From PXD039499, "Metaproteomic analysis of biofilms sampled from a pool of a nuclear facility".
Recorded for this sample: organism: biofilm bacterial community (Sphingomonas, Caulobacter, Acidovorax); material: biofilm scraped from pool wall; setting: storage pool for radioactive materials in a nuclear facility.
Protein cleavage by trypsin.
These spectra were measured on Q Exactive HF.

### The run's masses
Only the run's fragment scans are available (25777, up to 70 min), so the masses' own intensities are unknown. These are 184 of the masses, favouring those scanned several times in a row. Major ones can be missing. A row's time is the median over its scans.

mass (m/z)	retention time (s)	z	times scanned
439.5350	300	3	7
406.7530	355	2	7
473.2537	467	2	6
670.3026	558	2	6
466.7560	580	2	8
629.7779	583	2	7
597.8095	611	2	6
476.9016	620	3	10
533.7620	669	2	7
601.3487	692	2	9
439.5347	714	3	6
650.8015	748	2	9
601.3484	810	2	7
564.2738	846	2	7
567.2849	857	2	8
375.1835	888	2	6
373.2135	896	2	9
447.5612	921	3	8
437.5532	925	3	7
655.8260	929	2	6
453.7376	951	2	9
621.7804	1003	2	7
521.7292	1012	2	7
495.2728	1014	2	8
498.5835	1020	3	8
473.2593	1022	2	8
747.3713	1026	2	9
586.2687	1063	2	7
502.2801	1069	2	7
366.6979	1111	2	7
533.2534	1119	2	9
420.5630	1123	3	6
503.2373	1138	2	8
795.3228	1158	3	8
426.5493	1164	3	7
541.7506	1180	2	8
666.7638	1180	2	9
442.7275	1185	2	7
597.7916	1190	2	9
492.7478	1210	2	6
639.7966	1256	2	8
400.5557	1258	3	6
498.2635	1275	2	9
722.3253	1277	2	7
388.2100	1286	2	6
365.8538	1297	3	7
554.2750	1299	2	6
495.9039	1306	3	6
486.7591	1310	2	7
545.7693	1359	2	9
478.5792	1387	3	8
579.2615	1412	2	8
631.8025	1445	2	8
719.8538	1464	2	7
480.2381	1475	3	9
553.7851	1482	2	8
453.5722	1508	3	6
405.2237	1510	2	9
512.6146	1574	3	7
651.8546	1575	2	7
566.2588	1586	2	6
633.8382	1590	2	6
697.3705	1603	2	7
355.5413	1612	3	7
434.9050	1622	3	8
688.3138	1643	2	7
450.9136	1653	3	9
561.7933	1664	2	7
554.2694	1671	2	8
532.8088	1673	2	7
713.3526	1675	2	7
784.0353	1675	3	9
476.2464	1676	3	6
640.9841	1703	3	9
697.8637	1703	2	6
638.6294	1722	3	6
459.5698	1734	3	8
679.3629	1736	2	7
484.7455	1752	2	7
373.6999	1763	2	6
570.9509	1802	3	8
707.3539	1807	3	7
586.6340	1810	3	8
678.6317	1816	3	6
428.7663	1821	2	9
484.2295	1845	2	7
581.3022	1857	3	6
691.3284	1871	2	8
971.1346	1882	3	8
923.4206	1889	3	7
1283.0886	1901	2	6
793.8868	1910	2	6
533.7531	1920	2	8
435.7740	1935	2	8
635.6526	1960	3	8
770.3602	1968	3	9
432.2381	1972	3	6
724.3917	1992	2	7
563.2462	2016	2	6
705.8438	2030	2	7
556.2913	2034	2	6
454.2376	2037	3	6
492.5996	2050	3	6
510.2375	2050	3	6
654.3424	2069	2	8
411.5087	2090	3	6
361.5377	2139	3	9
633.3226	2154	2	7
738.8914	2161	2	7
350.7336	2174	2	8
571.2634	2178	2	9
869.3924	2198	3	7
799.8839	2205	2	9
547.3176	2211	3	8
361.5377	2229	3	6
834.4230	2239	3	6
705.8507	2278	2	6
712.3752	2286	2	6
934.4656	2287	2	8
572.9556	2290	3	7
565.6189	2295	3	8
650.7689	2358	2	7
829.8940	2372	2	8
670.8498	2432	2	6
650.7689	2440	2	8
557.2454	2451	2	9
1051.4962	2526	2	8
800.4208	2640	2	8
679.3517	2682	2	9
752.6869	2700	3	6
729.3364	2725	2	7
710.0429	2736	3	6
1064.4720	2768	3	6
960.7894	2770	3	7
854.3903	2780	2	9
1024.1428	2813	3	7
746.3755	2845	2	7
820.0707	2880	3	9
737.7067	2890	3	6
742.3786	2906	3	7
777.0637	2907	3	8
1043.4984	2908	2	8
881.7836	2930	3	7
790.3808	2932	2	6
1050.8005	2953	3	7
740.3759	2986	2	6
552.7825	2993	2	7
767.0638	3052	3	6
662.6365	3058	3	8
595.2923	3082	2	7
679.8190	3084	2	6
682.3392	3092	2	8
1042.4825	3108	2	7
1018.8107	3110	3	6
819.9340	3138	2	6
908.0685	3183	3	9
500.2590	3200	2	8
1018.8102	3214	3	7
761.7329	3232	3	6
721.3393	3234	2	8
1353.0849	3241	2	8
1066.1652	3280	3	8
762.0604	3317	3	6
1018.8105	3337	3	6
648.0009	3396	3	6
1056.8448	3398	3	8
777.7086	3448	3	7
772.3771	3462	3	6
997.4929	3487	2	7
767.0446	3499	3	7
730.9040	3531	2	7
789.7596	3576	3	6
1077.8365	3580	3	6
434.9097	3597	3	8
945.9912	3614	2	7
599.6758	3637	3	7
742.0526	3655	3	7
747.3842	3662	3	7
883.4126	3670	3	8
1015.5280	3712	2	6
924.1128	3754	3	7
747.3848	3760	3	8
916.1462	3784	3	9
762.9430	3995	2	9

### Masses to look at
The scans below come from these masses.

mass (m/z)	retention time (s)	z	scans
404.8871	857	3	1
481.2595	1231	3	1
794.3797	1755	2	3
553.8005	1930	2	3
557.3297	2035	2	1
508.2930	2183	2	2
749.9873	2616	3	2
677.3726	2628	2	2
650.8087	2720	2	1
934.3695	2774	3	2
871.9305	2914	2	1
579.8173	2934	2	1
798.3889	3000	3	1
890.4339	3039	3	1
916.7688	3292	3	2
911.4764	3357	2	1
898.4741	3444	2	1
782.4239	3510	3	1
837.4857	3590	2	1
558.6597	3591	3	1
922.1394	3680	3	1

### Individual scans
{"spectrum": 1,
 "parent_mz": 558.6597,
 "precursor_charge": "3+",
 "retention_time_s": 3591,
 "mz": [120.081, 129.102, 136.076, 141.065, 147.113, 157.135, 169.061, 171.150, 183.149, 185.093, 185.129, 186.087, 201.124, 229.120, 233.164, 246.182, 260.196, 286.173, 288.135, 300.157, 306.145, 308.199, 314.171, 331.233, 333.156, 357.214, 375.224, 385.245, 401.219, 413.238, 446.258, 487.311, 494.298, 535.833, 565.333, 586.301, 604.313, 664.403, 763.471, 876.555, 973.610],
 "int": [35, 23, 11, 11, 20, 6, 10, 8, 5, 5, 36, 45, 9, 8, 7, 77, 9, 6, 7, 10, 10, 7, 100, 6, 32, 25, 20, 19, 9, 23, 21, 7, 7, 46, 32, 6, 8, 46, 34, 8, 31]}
Ions assigned: 147.113 = y1+ +K, 260.196 = y2+ +L, 331.233 = y3+ +A, 494.298 = y4+ +Y, 565.333 = y5+ +A, 664.403 = y6+ +V, 763.471 = y7+ +V, 876.555 = y8+ +L, 973.610 = y9+ +P, 487.311 = y9++, 535.833 = y10++ +P, 186.087 = b2+ +AN, 333.156 = b3+ +F, 604.313 = b6+ +LAS, 129.102 = y1-H2O+, 169.061 = b2-NH3+, 586.301 = b6-H2O+, 157.135 = LA-CO internal, 185.093 = SP internal, 185.129 = LA internal, 306.145 = AYA internal, 308.199 = PPL internal, 120.081 = imm F, 136.076 = imm Y
Ranking:
  ANFLASPPLVVAYALK (prob. 99%)

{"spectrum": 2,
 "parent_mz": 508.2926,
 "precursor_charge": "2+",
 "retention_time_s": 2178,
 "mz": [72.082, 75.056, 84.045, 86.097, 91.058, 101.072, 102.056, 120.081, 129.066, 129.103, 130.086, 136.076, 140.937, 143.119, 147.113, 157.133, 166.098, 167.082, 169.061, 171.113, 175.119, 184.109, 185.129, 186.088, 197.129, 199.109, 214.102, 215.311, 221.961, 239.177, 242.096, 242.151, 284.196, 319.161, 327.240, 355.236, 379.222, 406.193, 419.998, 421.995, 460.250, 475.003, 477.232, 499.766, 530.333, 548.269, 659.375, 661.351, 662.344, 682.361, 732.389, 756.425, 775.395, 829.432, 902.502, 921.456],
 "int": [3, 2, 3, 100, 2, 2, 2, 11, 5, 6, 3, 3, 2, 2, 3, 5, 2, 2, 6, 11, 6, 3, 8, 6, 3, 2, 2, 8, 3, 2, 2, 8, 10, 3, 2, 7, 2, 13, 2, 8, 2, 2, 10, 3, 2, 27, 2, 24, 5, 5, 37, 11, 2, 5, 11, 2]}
Ions assigned: 147.113 = y1+ +K, 319.161 = y3+ +GD, 406.193 = y4+ +S, 477.232 = y5+ +A, 548.269 = y6+ +A, 661.351 = y7+ +L, 732.389 = y8+ +A, 902.502 = y10+ +GI, 171.113 = b2+ +LG, 284.196 = b3+ +I, 355.236 = b4+ +A, 129.103 = y1-H2O+, 130.086 = y1-NH3+, 143.119 = a2+, 327.240 = a4+, 157.133 = IA-CO internal, 185.129 = IA internal, 242.151 = GIA internal, 86.097 = imm L/I
Ranking:
  LGIALAASGDK (prob. 99%)

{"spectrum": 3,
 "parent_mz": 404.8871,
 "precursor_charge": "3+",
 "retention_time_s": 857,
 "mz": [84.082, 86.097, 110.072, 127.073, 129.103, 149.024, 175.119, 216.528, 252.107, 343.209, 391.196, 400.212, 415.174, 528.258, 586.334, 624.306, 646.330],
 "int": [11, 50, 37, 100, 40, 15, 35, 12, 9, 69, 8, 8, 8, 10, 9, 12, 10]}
Ions assigned: 175.119 = y1+ +R, 343.209 = y3+ +PA, 586.334 = y5+ +KD, 252.107 = b2+ +HN, 415.174 = b3+ +Y, 528.258 = b4+ +L, 391.196 = NYL internal, 84.082 = imm K-NH3, 86.097 = imm L/I, 110.072 = imm H
Ranking:
  HNYLVKDPAR (prob. 99%)

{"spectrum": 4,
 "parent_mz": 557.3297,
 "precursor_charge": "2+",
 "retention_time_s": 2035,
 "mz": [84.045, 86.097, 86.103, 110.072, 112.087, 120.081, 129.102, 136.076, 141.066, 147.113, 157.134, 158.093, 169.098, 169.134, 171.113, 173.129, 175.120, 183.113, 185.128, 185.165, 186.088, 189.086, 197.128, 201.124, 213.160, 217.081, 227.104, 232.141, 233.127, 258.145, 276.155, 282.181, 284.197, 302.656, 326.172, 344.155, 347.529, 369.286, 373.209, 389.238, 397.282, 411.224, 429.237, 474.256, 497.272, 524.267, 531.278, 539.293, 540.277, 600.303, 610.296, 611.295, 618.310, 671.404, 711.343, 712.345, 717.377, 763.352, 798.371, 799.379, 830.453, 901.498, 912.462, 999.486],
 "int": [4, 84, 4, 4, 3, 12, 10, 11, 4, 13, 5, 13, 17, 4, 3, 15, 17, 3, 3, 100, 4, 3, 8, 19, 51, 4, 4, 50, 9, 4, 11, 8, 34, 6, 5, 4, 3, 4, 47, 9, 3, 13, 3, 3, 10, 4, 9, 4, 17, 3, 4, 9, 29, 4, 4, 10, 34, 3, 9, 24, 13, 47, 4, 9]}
Ions assigned: 147.113 = y1+ +K, 276.155 = y2+ +E, 373.209 = y3+ +P, 474.256 = y4+ +T, 531.278 = y5+ +G, 618.310 = y6+ +S, 717.377 = y7+ +V, 901.498 = y9+ +AL, 213.160 = b2+ +LV, 284.197 = b3+ +A, 397.282 = b4+ +L, 129.102 = y1-H2O+, 258.145 = y2-H2O+, 600.303 = y6-H2O+, 185.165 = a2+, 369.286 = a4+, 157.134 = AL-CO internal, 171.113 = VA internal, 185.128 = AL internal, 227.104 = PE internal, 84.045 = imm E-H2O, 86.097 = imm L/I
Ranking:
  LVALVSGTPEK (prob. 99%)

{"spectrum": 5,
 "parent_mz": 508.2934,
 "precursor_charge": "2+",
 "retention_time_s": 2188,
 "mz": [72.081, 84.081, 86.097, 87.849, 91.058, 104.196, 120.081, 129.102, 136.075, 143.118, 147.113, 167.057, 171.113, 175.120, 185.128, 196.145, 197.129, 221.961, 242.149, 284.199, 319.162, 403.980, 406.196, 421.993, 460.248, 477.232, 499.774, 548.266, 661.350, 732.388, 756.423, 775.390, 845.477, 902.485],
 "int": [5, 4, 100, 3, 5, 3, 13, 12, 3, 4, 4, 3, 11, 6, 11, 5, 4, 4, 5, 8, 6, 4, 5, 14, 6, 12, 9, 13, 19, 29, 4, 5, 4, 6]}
Same precursor as scan 2 and at about the same time. Shared peaks include scan 2's y1+, y3+, y4+, y5+, y6+, y7+, y8+ and y10+.
Ions assigned: 147.113 = y1+ +K, 319.162 = y3+ +GD, 406.196 = y4+ +S, 477.232 = y5+ +A, 548.266 = y6+ +A, 661.350 = y7+ +L, 732.388 = y8+ +A, 845.477 = y9+ +I, 902.485 = y10+ +G, 171.113 = b2+ +LG, 284.199 = b3+ +I, 129.102 = y1-H2O+, 143.118 = a2+, 499.774 = p-NH3++, 185.128 = IA internal, 242.149 = GIA internal, 84.081 = imm K-NH3, 86.097 = imm L/I
Ranking:
  LGIALAASGDK (prob. 99%)

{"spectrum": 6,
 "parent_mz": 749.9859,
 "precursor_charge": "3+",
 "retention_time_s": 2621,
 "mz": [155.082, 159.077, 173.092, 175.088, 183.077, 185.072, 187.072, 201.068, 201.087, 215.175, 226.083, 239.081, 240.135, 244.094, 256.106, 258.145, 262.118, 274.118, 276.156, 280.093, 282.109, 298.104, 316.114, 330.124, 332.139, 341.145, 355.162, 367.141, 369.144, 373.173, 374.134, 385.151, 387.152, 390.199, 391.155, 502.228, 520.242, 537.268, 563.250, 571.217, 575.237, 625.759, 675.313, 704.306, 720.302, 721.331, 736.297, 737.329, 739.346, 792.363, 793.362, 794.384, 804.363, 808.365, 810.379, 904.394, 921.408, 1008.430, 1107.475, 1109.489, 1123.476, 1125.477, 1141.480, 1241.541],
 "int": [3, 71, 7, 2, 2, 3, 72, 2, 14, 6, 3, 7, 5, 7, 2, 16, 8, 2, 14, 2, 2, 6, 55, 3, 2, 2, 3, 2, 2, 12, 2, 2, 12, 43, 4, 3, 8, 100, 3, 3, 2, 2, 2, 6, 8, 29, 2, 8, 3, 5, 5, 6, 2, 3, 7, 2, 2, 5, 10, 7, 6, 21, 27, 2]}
Ions assigned: no ion series assigned
Ranking: no peptide assigned

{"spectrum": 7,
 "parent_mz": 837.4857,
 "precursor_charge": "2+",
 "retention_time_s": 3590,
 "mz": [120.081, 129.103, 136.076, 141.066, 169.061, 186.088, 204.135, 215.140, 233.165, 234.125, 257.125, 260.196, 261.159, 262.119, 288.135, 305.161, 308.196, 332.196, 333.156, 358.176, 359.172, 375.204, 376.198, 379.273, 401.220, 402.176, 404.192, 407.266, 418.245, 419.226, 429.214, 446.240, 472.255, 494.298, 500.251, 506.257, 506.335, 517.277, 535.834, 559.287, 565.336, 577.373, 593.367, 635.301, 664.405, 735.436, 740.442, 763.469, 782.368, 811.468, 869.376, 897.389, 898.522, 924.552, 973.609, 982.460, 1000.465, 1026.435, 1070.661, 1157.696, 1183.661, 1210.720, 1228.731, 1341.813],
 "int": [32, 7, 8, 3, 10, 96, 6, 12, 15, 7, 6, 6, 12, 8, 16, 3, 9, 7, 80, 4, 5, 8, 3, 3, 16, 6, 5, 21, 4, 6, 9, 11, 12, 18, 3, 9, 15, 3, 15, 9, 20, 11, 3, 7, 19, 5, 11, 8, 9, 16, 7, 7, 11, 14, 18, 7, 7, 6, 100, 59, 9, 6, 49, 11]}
Same neutral mass as scan 1, at another charge and at about the same time. Recurring here: that scan's b3+, y2+, y4+, y5+, y6+, y7+, y9+ and y10++.
Ions assigned: 260.196 = y2+ +LK, 494.298 = y4+ +YA, 565.336 = y5+ +A, 664.405 = y6+ +V, 763.469 = y7+ +V, 973.609 = y9+ +PL, 1070.661 = y10+ +P, 535.834 = y10++, 1157.696 = y11+ +S, 1228.731 = y12+ +A, 1341.813 = y13+ +L, 186.088 = b2+ +AN, 333.156 = b3+ +F, 446.240 = b4+ +L, 517.277 = b5+ +A, 129.103 = y1-H2O+, 1210.720 = y12-H2O+, 169.061 = b2-NH3+, 429.214 = b4-NH3+, 500.251 = b5-NH3+, 305.161 = a3+, 418.245 = a4+, 233.165 = FL-CO internal, 234.125 = NF-CO internal, 261.159 = FL internal, 262.119 = NF internal, 308.196 = PPL internal, 375.204 = NFL internal, 407.266 = PPLV internal, 506.335 = PPLVV internal, 577.373 = PPLVVA internal, 120.081 = imm F, 136.076 = imm Y
Ranking:
  ANFLASPPLVVAYALK (prob. 99%)
Likely co-fragmented peptide: EIETYHNLLEGGQEDFESSGAGK (3+, m/z 837.38): 204.135 = y2+, 332.196 = y4+, 419.226 = y5+, 506.257 = y6+, 635.301 = y7+, 782.368 = y8+, 1026.435 = y10+

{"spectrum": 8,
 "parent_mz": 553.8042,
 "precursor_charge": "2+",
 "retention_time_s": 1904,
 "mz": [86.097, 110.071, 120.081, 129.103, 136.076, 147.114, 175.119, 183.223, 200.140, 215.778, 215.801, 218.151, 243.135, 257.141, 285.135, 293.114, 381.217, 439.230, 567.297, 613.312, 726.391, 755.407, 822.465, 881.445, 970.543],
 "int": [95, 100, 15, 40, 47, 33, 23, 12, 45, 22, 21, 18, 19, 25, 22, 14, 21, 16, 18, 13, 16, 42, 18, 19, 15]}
Ions assigned: 147.114 = y1+ +K, 218.151 = y2+ +A, 381.217 = y3+ +Y, 822.465 = y7+, 285.135 = b2+ +HF, 613.312 = b5+ +LNT, 726.391 = b6+ +L, 129.103 = y1-H2O+, 200.140 = y2-H2O+, 257.141 = a2+, 86.097 = imm L/I, 110.071 = imm H, 120.081 = imm F, 136.076 = imm Y
Ranking:
  HFLNTLYAK (prob. 99%)

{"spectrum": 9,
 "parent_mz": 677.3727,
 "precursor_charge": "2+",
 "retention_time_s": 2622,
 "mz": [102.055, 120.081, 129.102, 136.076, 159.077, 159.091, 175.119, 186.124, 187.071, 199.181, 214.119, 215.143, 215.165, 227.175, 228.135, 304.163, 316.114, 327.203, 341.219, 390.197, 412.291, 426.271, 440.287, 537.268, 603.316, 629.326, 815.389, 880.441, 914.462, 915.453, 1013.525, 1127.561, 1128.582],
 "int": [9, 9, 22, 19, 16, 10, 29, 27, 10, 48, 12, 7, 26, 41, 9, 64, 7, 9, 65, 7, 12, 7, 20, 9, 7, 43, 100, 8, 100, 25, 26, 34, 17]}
Ions assigned: 175.119 = y1+ +R, 304.163 = y2+ +E, 629.326 = y5+ +PID, 815.389 = y7+ +GE, 914.462 = y8+ +V, 1013.525 = y9+ +V, 1127.561 = y10+ +N, 227.175 = b2+ +IL, 341.219 = b3+ +N, 440.287 = b4+ +V, 199.181 = a2+, 412.291 = a4+, 159.077 = GE-CO internal, 186.124 = NV-CO internal, 187.071 = GE internal, 214.119 = NV internal, 228.135 = LN internal, 327.203 = LNV internal, 426.271 = LNVV internal, 102.055 = imm E
Ranking:
  ILNVVGEPIDER (prob. 99%)

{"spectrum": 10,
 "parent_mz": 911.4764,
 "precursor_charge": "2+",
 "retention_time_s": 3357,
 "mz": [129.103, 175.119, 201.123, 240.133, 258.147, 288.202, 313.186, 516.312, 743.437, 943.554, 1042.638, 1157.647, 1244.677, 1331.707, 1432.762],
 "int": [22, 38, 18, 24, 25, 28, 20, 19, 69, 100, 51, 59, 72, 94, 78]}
Ions assigned: 175.119 = y1+ +R, 288.202 = y2+ +I, 516.312 = y4+ +VE, 743.437 = y6+ +NI, 943.554 = y8+ +SL, 1157.647 = y10+ +DV, 1244.677 = y11+ +S, 1331.707 = y12+ +S, 1432.762 = y13+ +T, 258.147 = b3+ +LGS, 240.133 = b3-H2O+, 201.123 = SL internal
Ranking:
  LGSMTSSDVSLNIVEIR picked at isotope +1 (prob. 99%)

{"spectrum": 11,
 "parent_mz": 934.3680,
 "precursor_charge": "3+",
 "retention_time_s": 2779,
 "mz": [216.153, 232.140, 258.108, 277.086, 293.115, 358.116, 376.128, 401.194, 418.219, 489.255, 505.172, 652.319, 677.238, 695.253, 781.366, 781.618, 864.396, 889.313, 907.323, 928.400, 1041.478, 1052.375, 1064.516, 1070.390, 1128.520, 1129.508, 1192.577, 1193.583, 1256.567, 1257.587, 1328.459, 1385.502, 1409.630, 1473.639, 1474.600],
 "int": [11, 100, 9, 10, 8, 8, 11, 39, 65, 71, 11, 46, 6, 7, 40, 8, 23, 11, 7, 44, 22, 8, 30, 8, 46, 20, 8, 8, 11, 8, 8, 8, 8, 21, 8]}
Ions assigned: 232.140 = y2+ +GR, 418.219 = y3+ +W, 489.255 = y4+ +A, 652.319 = y5+ +Y, 781.366 = y6+ +E, 928.400 = y7+ +M(+15.99), 1041.478 = y8+ +L, 1128.520 = y9+ +S, 1256.567 = y10+ +Q, 1473.639 = y12+ +GC(+57.02), 376.128 = b3+ +C(+57.02)SQ, 505.172 = b4+ +E, 907.323 = b10+, 1070.390 = b11+ +Y, 1328.459 = b13+ +EE, 1385.502 = b14+ +G, 401.194 = y3-NH3+, 864.396 = y7-CH4SO+, 1064.516 = y9-CH4SO+, 1192.577 = y10-CH4SO+, 1409.630 = y12-CH4SO+, 358.116 = b3-H2O+, 889.313 = b10-H2O+, 1052.375 = b11-H2O+, 258.108 = QE internal, 277.086 = M(+15.99)E internal, 293.115 = YE internal, 1193.583 = y10-CH4SO+ M+1
Ranking:
  C(+57.02)SQEGGGSGSYEEGC(+57.02)QSLM(+15.99)EYAWGR (prob. 99%)

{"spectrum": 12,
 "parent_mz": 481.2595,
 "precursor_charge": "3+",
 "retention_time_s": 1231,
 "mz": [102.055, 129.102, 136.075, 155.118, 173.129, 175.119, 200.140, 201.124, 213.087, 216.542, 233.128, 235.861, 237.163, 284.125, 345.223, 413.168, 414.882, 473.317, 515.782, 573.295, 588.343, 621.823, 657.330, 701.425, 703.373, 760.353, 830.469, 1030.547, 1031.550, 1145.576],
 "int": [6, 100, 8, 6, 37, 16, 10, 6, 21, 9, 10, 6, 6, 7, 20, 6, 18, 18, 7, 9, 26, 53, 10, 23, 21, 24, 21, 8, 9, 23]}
Ions assigned: 175.119 = y1+ +R, 345.223 = y3+ +VA, 473.317 = y4+ +K, 237.163 = y4++, 588.343 = y5+ +D, 701.425 = y6+ +L, 830.469 = y7+ +E, 1030.547 = y9+ +AE, 515.782 = y9++, 1145.576 = y10+ +D, 573.295 = y10++, 621.823 = y11++ +P, 414.882 = y11+++, 657.330 = y12++ +A, 200.140 = b2+ +KA, 233.128 = b5-H2O++, 213.087 = PD internal, 284.125 = APD internal, 413.168 = PDAE internal, 102.055 = imm E, 1031.550 = y9+ M+1
Ranking:
  KAPDAEELDKVAR (prob. 99%)

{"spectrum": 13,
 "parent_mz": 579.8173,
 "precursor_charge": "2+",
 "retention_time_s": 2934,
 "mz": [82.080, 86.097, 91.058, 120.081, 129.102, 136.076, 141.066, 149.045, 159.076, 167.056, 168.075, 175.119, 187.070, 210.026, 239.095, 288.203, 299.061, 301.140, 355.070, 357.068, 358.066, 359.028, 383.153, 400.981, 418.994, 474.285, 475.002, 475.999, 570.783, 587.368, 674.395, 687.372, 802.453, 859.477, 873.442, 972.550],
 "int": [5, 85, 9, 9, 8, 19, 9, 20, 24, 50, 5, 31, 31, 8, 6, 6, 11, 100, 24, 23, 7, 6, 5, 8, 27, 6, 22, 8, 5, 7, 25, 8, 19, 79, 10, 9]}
Ions assigned: 175.119 = y1+ +R, 288.203 = y2+ +L, 474.285 = y3+ +W, 587.368 = y4+ +L, 674.395 = y5+ +S, 802.453 = y6+ +Q, 859.477 = y7+ +G, 972.550 = y8+ +I, 187.070 = b2+ +GE, 159.076 = a2+, 86.097 = imm L/I
Ranking:
  GEIGQSLWLR (prob. 99%)

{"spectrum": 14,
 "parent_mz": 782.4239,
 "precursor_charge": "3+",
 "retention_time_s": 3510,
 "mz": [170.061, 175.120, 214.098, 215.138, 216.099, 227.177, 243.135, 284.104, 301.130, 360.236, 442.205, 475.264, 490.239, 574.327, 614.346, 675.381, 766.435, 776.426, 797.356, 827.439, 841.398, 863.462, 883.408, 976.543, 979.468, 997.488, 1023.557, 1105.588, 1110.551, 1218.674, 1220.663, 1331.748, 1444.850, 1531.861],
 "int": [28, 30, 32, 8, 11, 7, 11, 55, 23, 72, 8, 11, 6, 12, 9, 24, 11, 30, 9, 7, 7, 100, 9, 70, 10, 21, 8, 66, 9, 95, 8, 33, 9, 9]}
Ions assigned: 175.120 = y1+ +R, 360.236 = y3+ +GK, 475.264 = y4+ +D, 574.327 = y5+ +V, 675.381 = y6+ +T, 776.426 = y7+ +T, 863.462 = y8+ +S, 976.543 = y9+ +L, 1105.588 = y10+ +E, 1218.674 = y11+ +L, 1331.748 = y12+ +I, 1444.850 = y13+ +L, 1531.861 = y14+ +S, 766.435 = y14++, 301.130 = b2+ +WN, 284.104 = b2-NH3+, 797.356 = b7-NH3+, 883.408 = b8-H2O+, 997.488 = b9-NH3+, 1110.551 = b10-NH3+, 215.138 = LE-CO internal, 216.099 = NT internal, 227.177 = LI internal, 243.135 = LE internal
Ranking:
  WNTNLNASLILELSTTVDGKR (prob. 99%)

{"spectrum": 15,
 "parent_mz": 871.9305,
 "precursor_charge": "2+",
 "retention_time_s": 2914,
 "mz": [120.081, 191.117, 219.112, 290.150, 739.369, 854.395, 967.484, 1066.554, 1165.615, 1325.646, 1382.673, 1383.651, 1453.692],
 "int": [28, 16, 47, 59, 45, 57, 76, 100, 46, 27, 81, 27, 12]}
Ions assigned: 739.369 = y6+, 854.395 = y7+ +D, 967.484 = y8+ +I, 1066.554 = y9+ +V, 1165.615 = y10+ +V, 1325.646 = y11+ +C(+57.02), 1382.673 = y12+ +G, 1453.692 = y13+ +A, 219.112 = b2+ +FA, 290.150 = b3+ +A, 191.117 = a2+, 120.081 = imm F
Ranking:
  FAAAGC(+57.02)VVIDNSSLYR (prob. 99%)

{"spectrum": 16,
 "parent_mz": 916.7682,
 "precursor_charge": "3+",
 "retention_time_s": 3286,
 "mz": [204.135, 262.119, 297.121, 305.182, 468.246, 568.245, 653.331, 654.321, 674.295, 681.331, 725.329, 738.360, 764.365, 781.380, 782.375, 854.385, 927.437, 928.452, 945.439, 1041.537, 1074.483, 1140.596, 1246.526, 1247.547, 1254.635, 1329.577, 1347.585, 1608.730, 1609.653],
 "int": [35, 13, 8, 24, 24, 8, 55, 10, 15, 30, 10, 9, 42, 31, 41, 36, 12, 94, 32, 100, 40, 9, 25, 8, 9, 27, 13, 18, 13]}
Ions assigned: 204.135 = y2+ +GK, 305.182 = y3+ +T, 468.246 = y4+ +Y, 653.331 = y6+ +GQ, 781.380 = y7+ +Q, 928.452 = y8+ +F, 1041.537 = y9+ +L, 1140.596 = y10+ +V, 1254.635 = y11+ +N, 568.245 = b6+, 681.331 = b7+ +L, 782.375 = b8+ +T, 945.439 = b9+ +Y, 1074.483 = b10+ +E, 1246.526 = b12+ +GD, 1347.585 = b13+ +T, 674.295 = b13++, 854.385 = b16++ +FNV, 764.365 = b8-H2O+, 927.437 = b9-H2O+, 1329.577 = b13-H2O+, 262.119 = FN internal
Ranking:
  HSGTANLTYEGDTFNVLFQGQYTGK (prob. 99%)

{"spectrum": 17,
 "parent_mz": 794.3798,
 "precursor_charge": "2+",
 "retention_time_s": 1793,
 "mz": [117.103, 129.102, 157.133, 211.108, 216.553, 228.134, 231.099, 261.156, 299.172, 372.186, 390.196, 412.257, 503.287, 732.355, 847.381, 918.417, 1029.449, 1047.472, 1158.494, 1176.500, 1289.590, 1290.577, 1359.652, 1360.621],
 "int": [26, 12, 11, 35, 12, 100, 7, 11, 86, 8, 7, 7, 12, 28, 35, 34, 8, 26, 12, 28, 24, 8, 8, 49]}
Ions assigned: no ion series assigned
Ranking: not identified

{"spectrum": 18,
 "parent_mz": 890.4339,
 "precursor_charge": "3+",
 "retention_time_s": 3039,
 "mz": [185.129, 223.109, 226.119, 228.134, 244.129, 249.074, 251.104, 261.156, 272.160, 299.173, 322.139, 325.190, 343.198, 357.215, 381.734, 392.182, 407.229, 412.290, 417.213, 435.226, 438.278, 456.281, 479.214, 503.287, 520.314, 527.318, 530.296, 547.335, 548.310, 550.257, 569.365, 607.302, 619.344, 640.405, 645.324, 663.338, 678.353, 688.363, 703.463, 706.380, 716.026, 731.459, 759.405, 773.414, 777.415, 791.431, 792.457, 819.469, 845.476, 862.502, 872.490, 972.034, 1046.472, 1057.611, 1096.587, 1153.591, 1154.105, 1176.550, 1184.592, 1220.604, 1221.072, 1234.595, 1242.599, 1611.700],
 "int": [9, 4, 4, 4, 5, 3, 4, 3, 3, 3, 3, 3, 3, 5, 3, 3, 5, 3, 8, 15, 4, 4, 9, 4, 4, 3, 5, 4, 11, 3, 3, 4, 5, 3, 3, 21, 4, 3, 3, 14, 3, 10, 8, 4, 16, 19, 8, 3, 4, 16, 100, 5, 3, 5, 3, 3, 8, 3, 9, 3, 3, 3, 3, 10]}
Ions assigned: 249.074 = y2+ +DD, 1611.700 = y14+, 1242.599 = y22++, 185.129 = b2+ +AL, 731.459 = b7+, 1057.611 = b10+ +PTQ, 792.457 = b15++, 972.034 = b18++ +PFD, 456.281 = b9-H2O++, 520.314 = b10-H2O++, 703.463 = a7+
Ranking:
  ALPRPPVPTQPATTRPFDFTDNDD picked at isotope +1 (prob. 80%)
  ALPRPPVPTQPATTRPFDFTDN(+0.98)DD (prob. 10%)
A deamidated peptide is hard to tell from a heavier isotope of the unmodified one.

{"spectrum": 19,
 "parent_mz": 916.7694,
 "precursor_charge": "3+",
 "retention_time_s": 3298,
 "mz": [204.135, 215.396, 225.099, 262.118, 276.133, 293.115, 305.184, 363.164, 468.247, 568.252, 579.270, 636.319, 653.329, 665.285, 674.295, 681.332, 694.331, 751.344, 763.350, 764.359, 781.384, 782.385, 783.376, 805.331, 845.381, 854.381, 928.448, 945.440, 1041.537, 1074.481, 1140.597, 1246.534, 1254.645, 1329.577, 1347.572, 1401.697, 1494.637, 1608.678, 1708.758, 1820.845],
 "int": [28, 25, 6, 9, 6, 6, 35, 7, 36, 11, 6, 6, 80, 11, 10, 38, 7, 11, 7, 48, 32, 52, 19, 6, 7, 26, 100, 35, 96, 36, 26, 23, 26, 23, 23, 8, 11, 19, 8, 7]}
The same precursor as scan 16 and at about the same time. Shared peaks include scan 16's y3+, y4+, y6+, y7+, y8+, y9+, y10+ and y11+.
Ions assigned: 204.135 = y2+ +GK, 305.184 = y3+ +T, 468.247 = y4+ +Y, 653.329 = y6+ +GQ, 781.384 = y7+ +Q, 928.448 = y8+ +F, 1041.537 = y9+ +L, 1140.597 = y10+ +V, 1254.645 = y11+ +N, 1401.697 = y12+ +F, 225.099 = b2+ +HS, 568.252 = b6+, 681.332 = b7+ +L, 782.385 = b8+ +T, 945.440 = b9+ +Y, 1074.481 = b10+ +E, 1246.534 = b12+ +GD, 1347.572 = b13+ +T, 674.295 = b13++, 1494.637 = b14+ +F, 1608.678 = b15+ +N, 854.381 = b16++ +V, 1820.845 = b17+ +L, 579.270 = y5-NH3+, 764.359 = b8-H2O+, 1329.577 = b13-H2O+, 665.285 = b13-H2O++, 845.381 = b16-H2O++, 262.118 = FN internal, 276.133 = FQ internal, 293.115 = YE internal, 363.164 = TFN internal
Ranking:
  HSGTANLTYEGDTFNVLFQGQYTGK (prob. 99%)

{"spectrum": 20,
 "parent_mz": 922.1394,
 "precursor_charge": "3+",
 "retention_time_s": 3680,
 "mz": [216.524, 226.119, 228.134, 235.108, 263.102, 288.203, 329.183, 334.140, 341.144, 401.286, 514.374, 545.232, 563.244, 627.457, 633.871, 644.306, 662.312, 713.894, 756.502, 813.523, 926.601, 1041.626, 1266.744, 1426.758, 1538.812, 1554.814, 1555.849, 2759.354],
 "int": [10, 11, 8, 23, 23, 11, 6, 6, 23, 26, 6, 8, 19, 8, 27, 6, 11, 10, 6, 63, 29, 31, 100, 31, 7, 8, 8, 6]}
Ions assigned: 288.203 = y2+ +IR, 401.286 = y3+ +I, 514.374 = y4+ +I, 627.457 = y5+ +L, 756.502 = y6+ +E, 813.523 = y7+ +G, 926.601 = y8+ +L, 1041.626 = y9+ +D, 1266.744 = y11+ +PQ, 633.871 = y11++, 1426.758 = y12+ +C(+57.02), 713.894 = y12++, 1554.814 = y13+ +Q, 263.102 = b2+ +DF, 334.140 = b3+ +A, 563.244 = b6+ +TGA, 662.312 = b7+ +V, 545.232 = b6-H2O+, 644.306 = b7-H2O+, 235.108 = a2+, 226.119 = PQ internal, 228.134 = VQ internal, 329.183 = TVQ internal, 341.144 = PQD internal
Ranking:
  DFATGAVGQYTVQC(+57.02)PQDLGELIIIR (prob. 99%)

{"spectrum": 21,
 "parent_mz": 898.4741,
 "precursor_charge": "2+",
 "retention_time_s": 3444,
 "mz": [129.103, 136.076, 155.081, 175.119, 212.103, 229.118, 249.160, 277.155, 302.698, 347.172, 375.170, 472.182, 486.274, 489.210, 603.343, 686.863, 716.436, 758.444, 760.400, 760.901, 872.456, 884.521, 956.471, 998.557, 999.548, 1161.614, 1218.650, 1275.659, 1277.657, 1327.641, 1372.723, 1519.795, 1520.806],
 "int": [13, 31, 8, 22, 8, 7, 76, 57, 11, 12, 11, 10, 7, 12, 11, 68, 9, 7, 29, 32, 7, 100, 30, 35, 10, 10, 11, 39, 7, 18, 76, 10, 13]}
Ions assigned: 175.119 = y1+ +R, 603.343 = y5+, 716.436 = y6+ +L, 884.521 = y8+ +PA, 998.557 = y9+ +N, 1161.614 = y10+ +Y, 1218.650 = y11+ +G, 1275.659 = y12+ +G, 1372.723 = y13+ +P, 686.863 = y13++, 1519.795 = y14+ +F, 760.400 = y14++, 277.155 = b2+ +YI, 249.160 = a2+, 155.081 = PG internal, 212.103 = NP internal, 489.210 = PGGYN internal, 136.076 = imm Y, 760.901 = y14++ M+1, 1520.806 = y14+ M+1
Ranking:
  YIFPGGYNPALSEIVR (prob. 99%)

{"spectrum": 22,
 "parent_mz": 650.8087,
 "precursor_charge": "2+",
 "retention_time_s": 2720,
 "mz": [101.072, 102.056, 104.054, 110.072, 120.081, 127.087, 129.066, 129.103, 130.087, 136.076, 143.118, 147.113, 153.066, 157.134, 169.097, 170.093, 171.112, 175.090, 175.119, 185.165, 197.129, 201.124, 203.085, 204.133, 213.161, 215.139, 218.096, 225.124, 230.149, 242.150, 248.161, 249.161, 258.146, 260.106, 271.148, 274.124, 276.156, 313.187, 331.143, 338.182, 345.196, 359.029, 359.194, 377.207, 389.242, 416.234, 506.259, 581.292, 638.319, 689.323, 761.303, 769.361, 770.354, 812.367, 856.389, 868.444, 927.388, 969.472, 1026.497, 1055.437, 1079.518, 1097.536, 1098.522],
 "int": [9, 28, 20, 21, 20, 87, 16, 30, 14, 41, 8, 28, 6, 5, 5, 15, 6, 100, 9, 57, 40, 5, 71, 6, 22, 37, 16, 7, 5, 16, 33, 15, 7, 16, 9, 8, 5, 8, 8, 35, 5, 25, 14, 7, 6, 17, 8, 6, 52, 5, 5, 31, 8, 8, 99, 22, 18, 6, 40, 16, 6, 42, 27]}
Ions assigned: 147.113 = y1+ +K, 248.161 = y2+ +T, 377.207 = y3+ +E, 581.292 = y5+ +GF, 638.319 = y6+ +G, 769.361 = y7+ +M, 856.389 = y8+ +S, 969.472 = y9+ +L, 1026.497 = y10+ +G, 1097.536 = y11+ +A, 203.085 = b2+ +AM, 274.124 = b3+ +A, 331.143 = b4+ +G, 129.103 = y1-H2O+, 130.087 = y1-NH3+, 230.149 = y2-H2O+, 359.194 = y3-H2O+, 506.259 = y4-H2O+, 1079.518 = y11-H2O+, 175.090 = a2+, 101.072 = AG-CO internal, 129.066 = AG internal, 143.118 = GL-CO internal, 171.112 = GL internal, 201.124 = LS internal, 242.150 = AGL internal, 258.146 = GLS internal, 260.106 = MAG internal, 102.056 = imm E, 104.054 = imm M, 120.081 = imm F
Ranking:
  AMAGLSMGGFETK picked at isotope +1 (prob. 99%)

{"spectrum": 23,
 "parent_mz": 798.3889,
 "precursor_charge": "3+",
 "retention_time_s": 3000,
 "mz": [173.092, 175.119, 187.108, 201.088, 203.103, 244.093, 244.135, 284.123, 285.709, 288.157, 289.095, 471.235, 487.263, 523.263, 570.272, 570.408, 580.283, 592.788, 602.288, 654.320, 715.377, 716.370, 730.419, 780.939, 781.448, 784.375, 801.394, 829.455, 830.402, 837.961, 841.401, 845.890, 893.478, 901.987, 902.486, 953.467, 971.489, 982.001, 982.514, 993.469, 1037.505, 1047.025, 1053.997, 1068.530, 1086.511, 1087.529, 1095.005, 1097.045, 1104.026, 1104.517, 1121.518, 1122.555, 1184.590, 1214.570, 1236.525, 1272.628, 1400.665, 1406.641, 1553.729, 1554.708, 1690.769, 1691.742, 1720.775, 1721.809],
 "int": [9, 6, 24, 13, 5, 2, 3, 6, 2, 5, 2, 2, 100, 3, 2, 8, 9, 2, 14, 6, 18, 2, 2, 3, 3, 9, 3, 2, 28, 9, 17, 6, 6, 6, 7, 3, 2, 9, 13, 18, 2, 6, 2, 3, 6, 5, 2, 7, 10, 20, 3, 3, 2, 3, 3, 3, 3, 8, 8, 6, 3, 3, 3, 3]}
Ions assigned: 175.119 = y1+ +R, 487.263 = y4+ +PQS, 244.135 = y4++, 602.288 = y5+ +D, 715.377 = y6+ +I, 830.402 = y7+ +D, 993.469 = y8+ +Y, 1121.518 = y9+ +Q, 1236.525 = y10+ +D, 1406.641 = y12+ +GL, 1553.729 = y13+ +F, 1690.769 = y14+ +H, 845.890 = y14++, 1104.026 = y19++, 187.108 = b2+ +SV, 288.157 = b3+ +T, 1272.628 = b12+, 1400.665 = b13+ +Q, 1104.517 = y9-NH3+, 1095.005 = y19-H2O++, 244.093 = DQ internal
Ranking:
  SVTSNTIHFGLDQYDIDPQSR (prob. 90%)

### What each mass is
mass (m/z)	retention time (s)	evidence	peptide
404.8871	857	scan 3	HNYLVKDPAR
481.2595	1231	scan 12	KAPDAEELDKVAR
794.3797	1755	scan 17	unassigned
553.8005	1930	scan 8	HFLNTLYAK
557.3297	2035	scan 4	LVALVSGTPEK
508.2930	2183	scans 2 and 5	LGIALAASGDK
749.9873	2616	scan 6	unassigned
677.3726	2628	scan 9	ILNVVGEPIDER
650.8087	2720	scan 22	AMAGLSMGGFETK picked at isotope +1
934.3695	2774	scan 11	C(+57.02)SQEGGGSGSYEEGC(+57.02)QSLM(+15.99)EYAWGR
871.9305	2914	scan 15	FAAAGC(+57.02)VVIDNSSLYR
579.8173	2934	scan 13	GEIGQSLWLR
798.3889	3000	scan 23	SVTSNTIHFGLDQYDIDPQSR
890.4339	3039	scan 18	ALPRPPVPTQPATTRPFDFTDNDD picked at isotope +1 (uncertain)
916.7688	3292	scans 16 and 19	HSGTANLTYEGDTFNVLFQGQYTGK
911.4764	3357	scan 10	LGSMTSSDVSLNIVEIR picked at isotope +1
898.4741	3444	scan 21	YIFPGGYNPALSEIVR
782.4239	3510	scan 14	WNTNLNASLILELSTTVDGKR
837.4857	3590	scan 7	ANFLASPPLVVAYALK
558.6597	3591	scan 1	ANFLASPPLVVAYALK
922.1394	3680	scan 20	DFATGAVGQYTVQC(+57.02)PQDLGELIIIR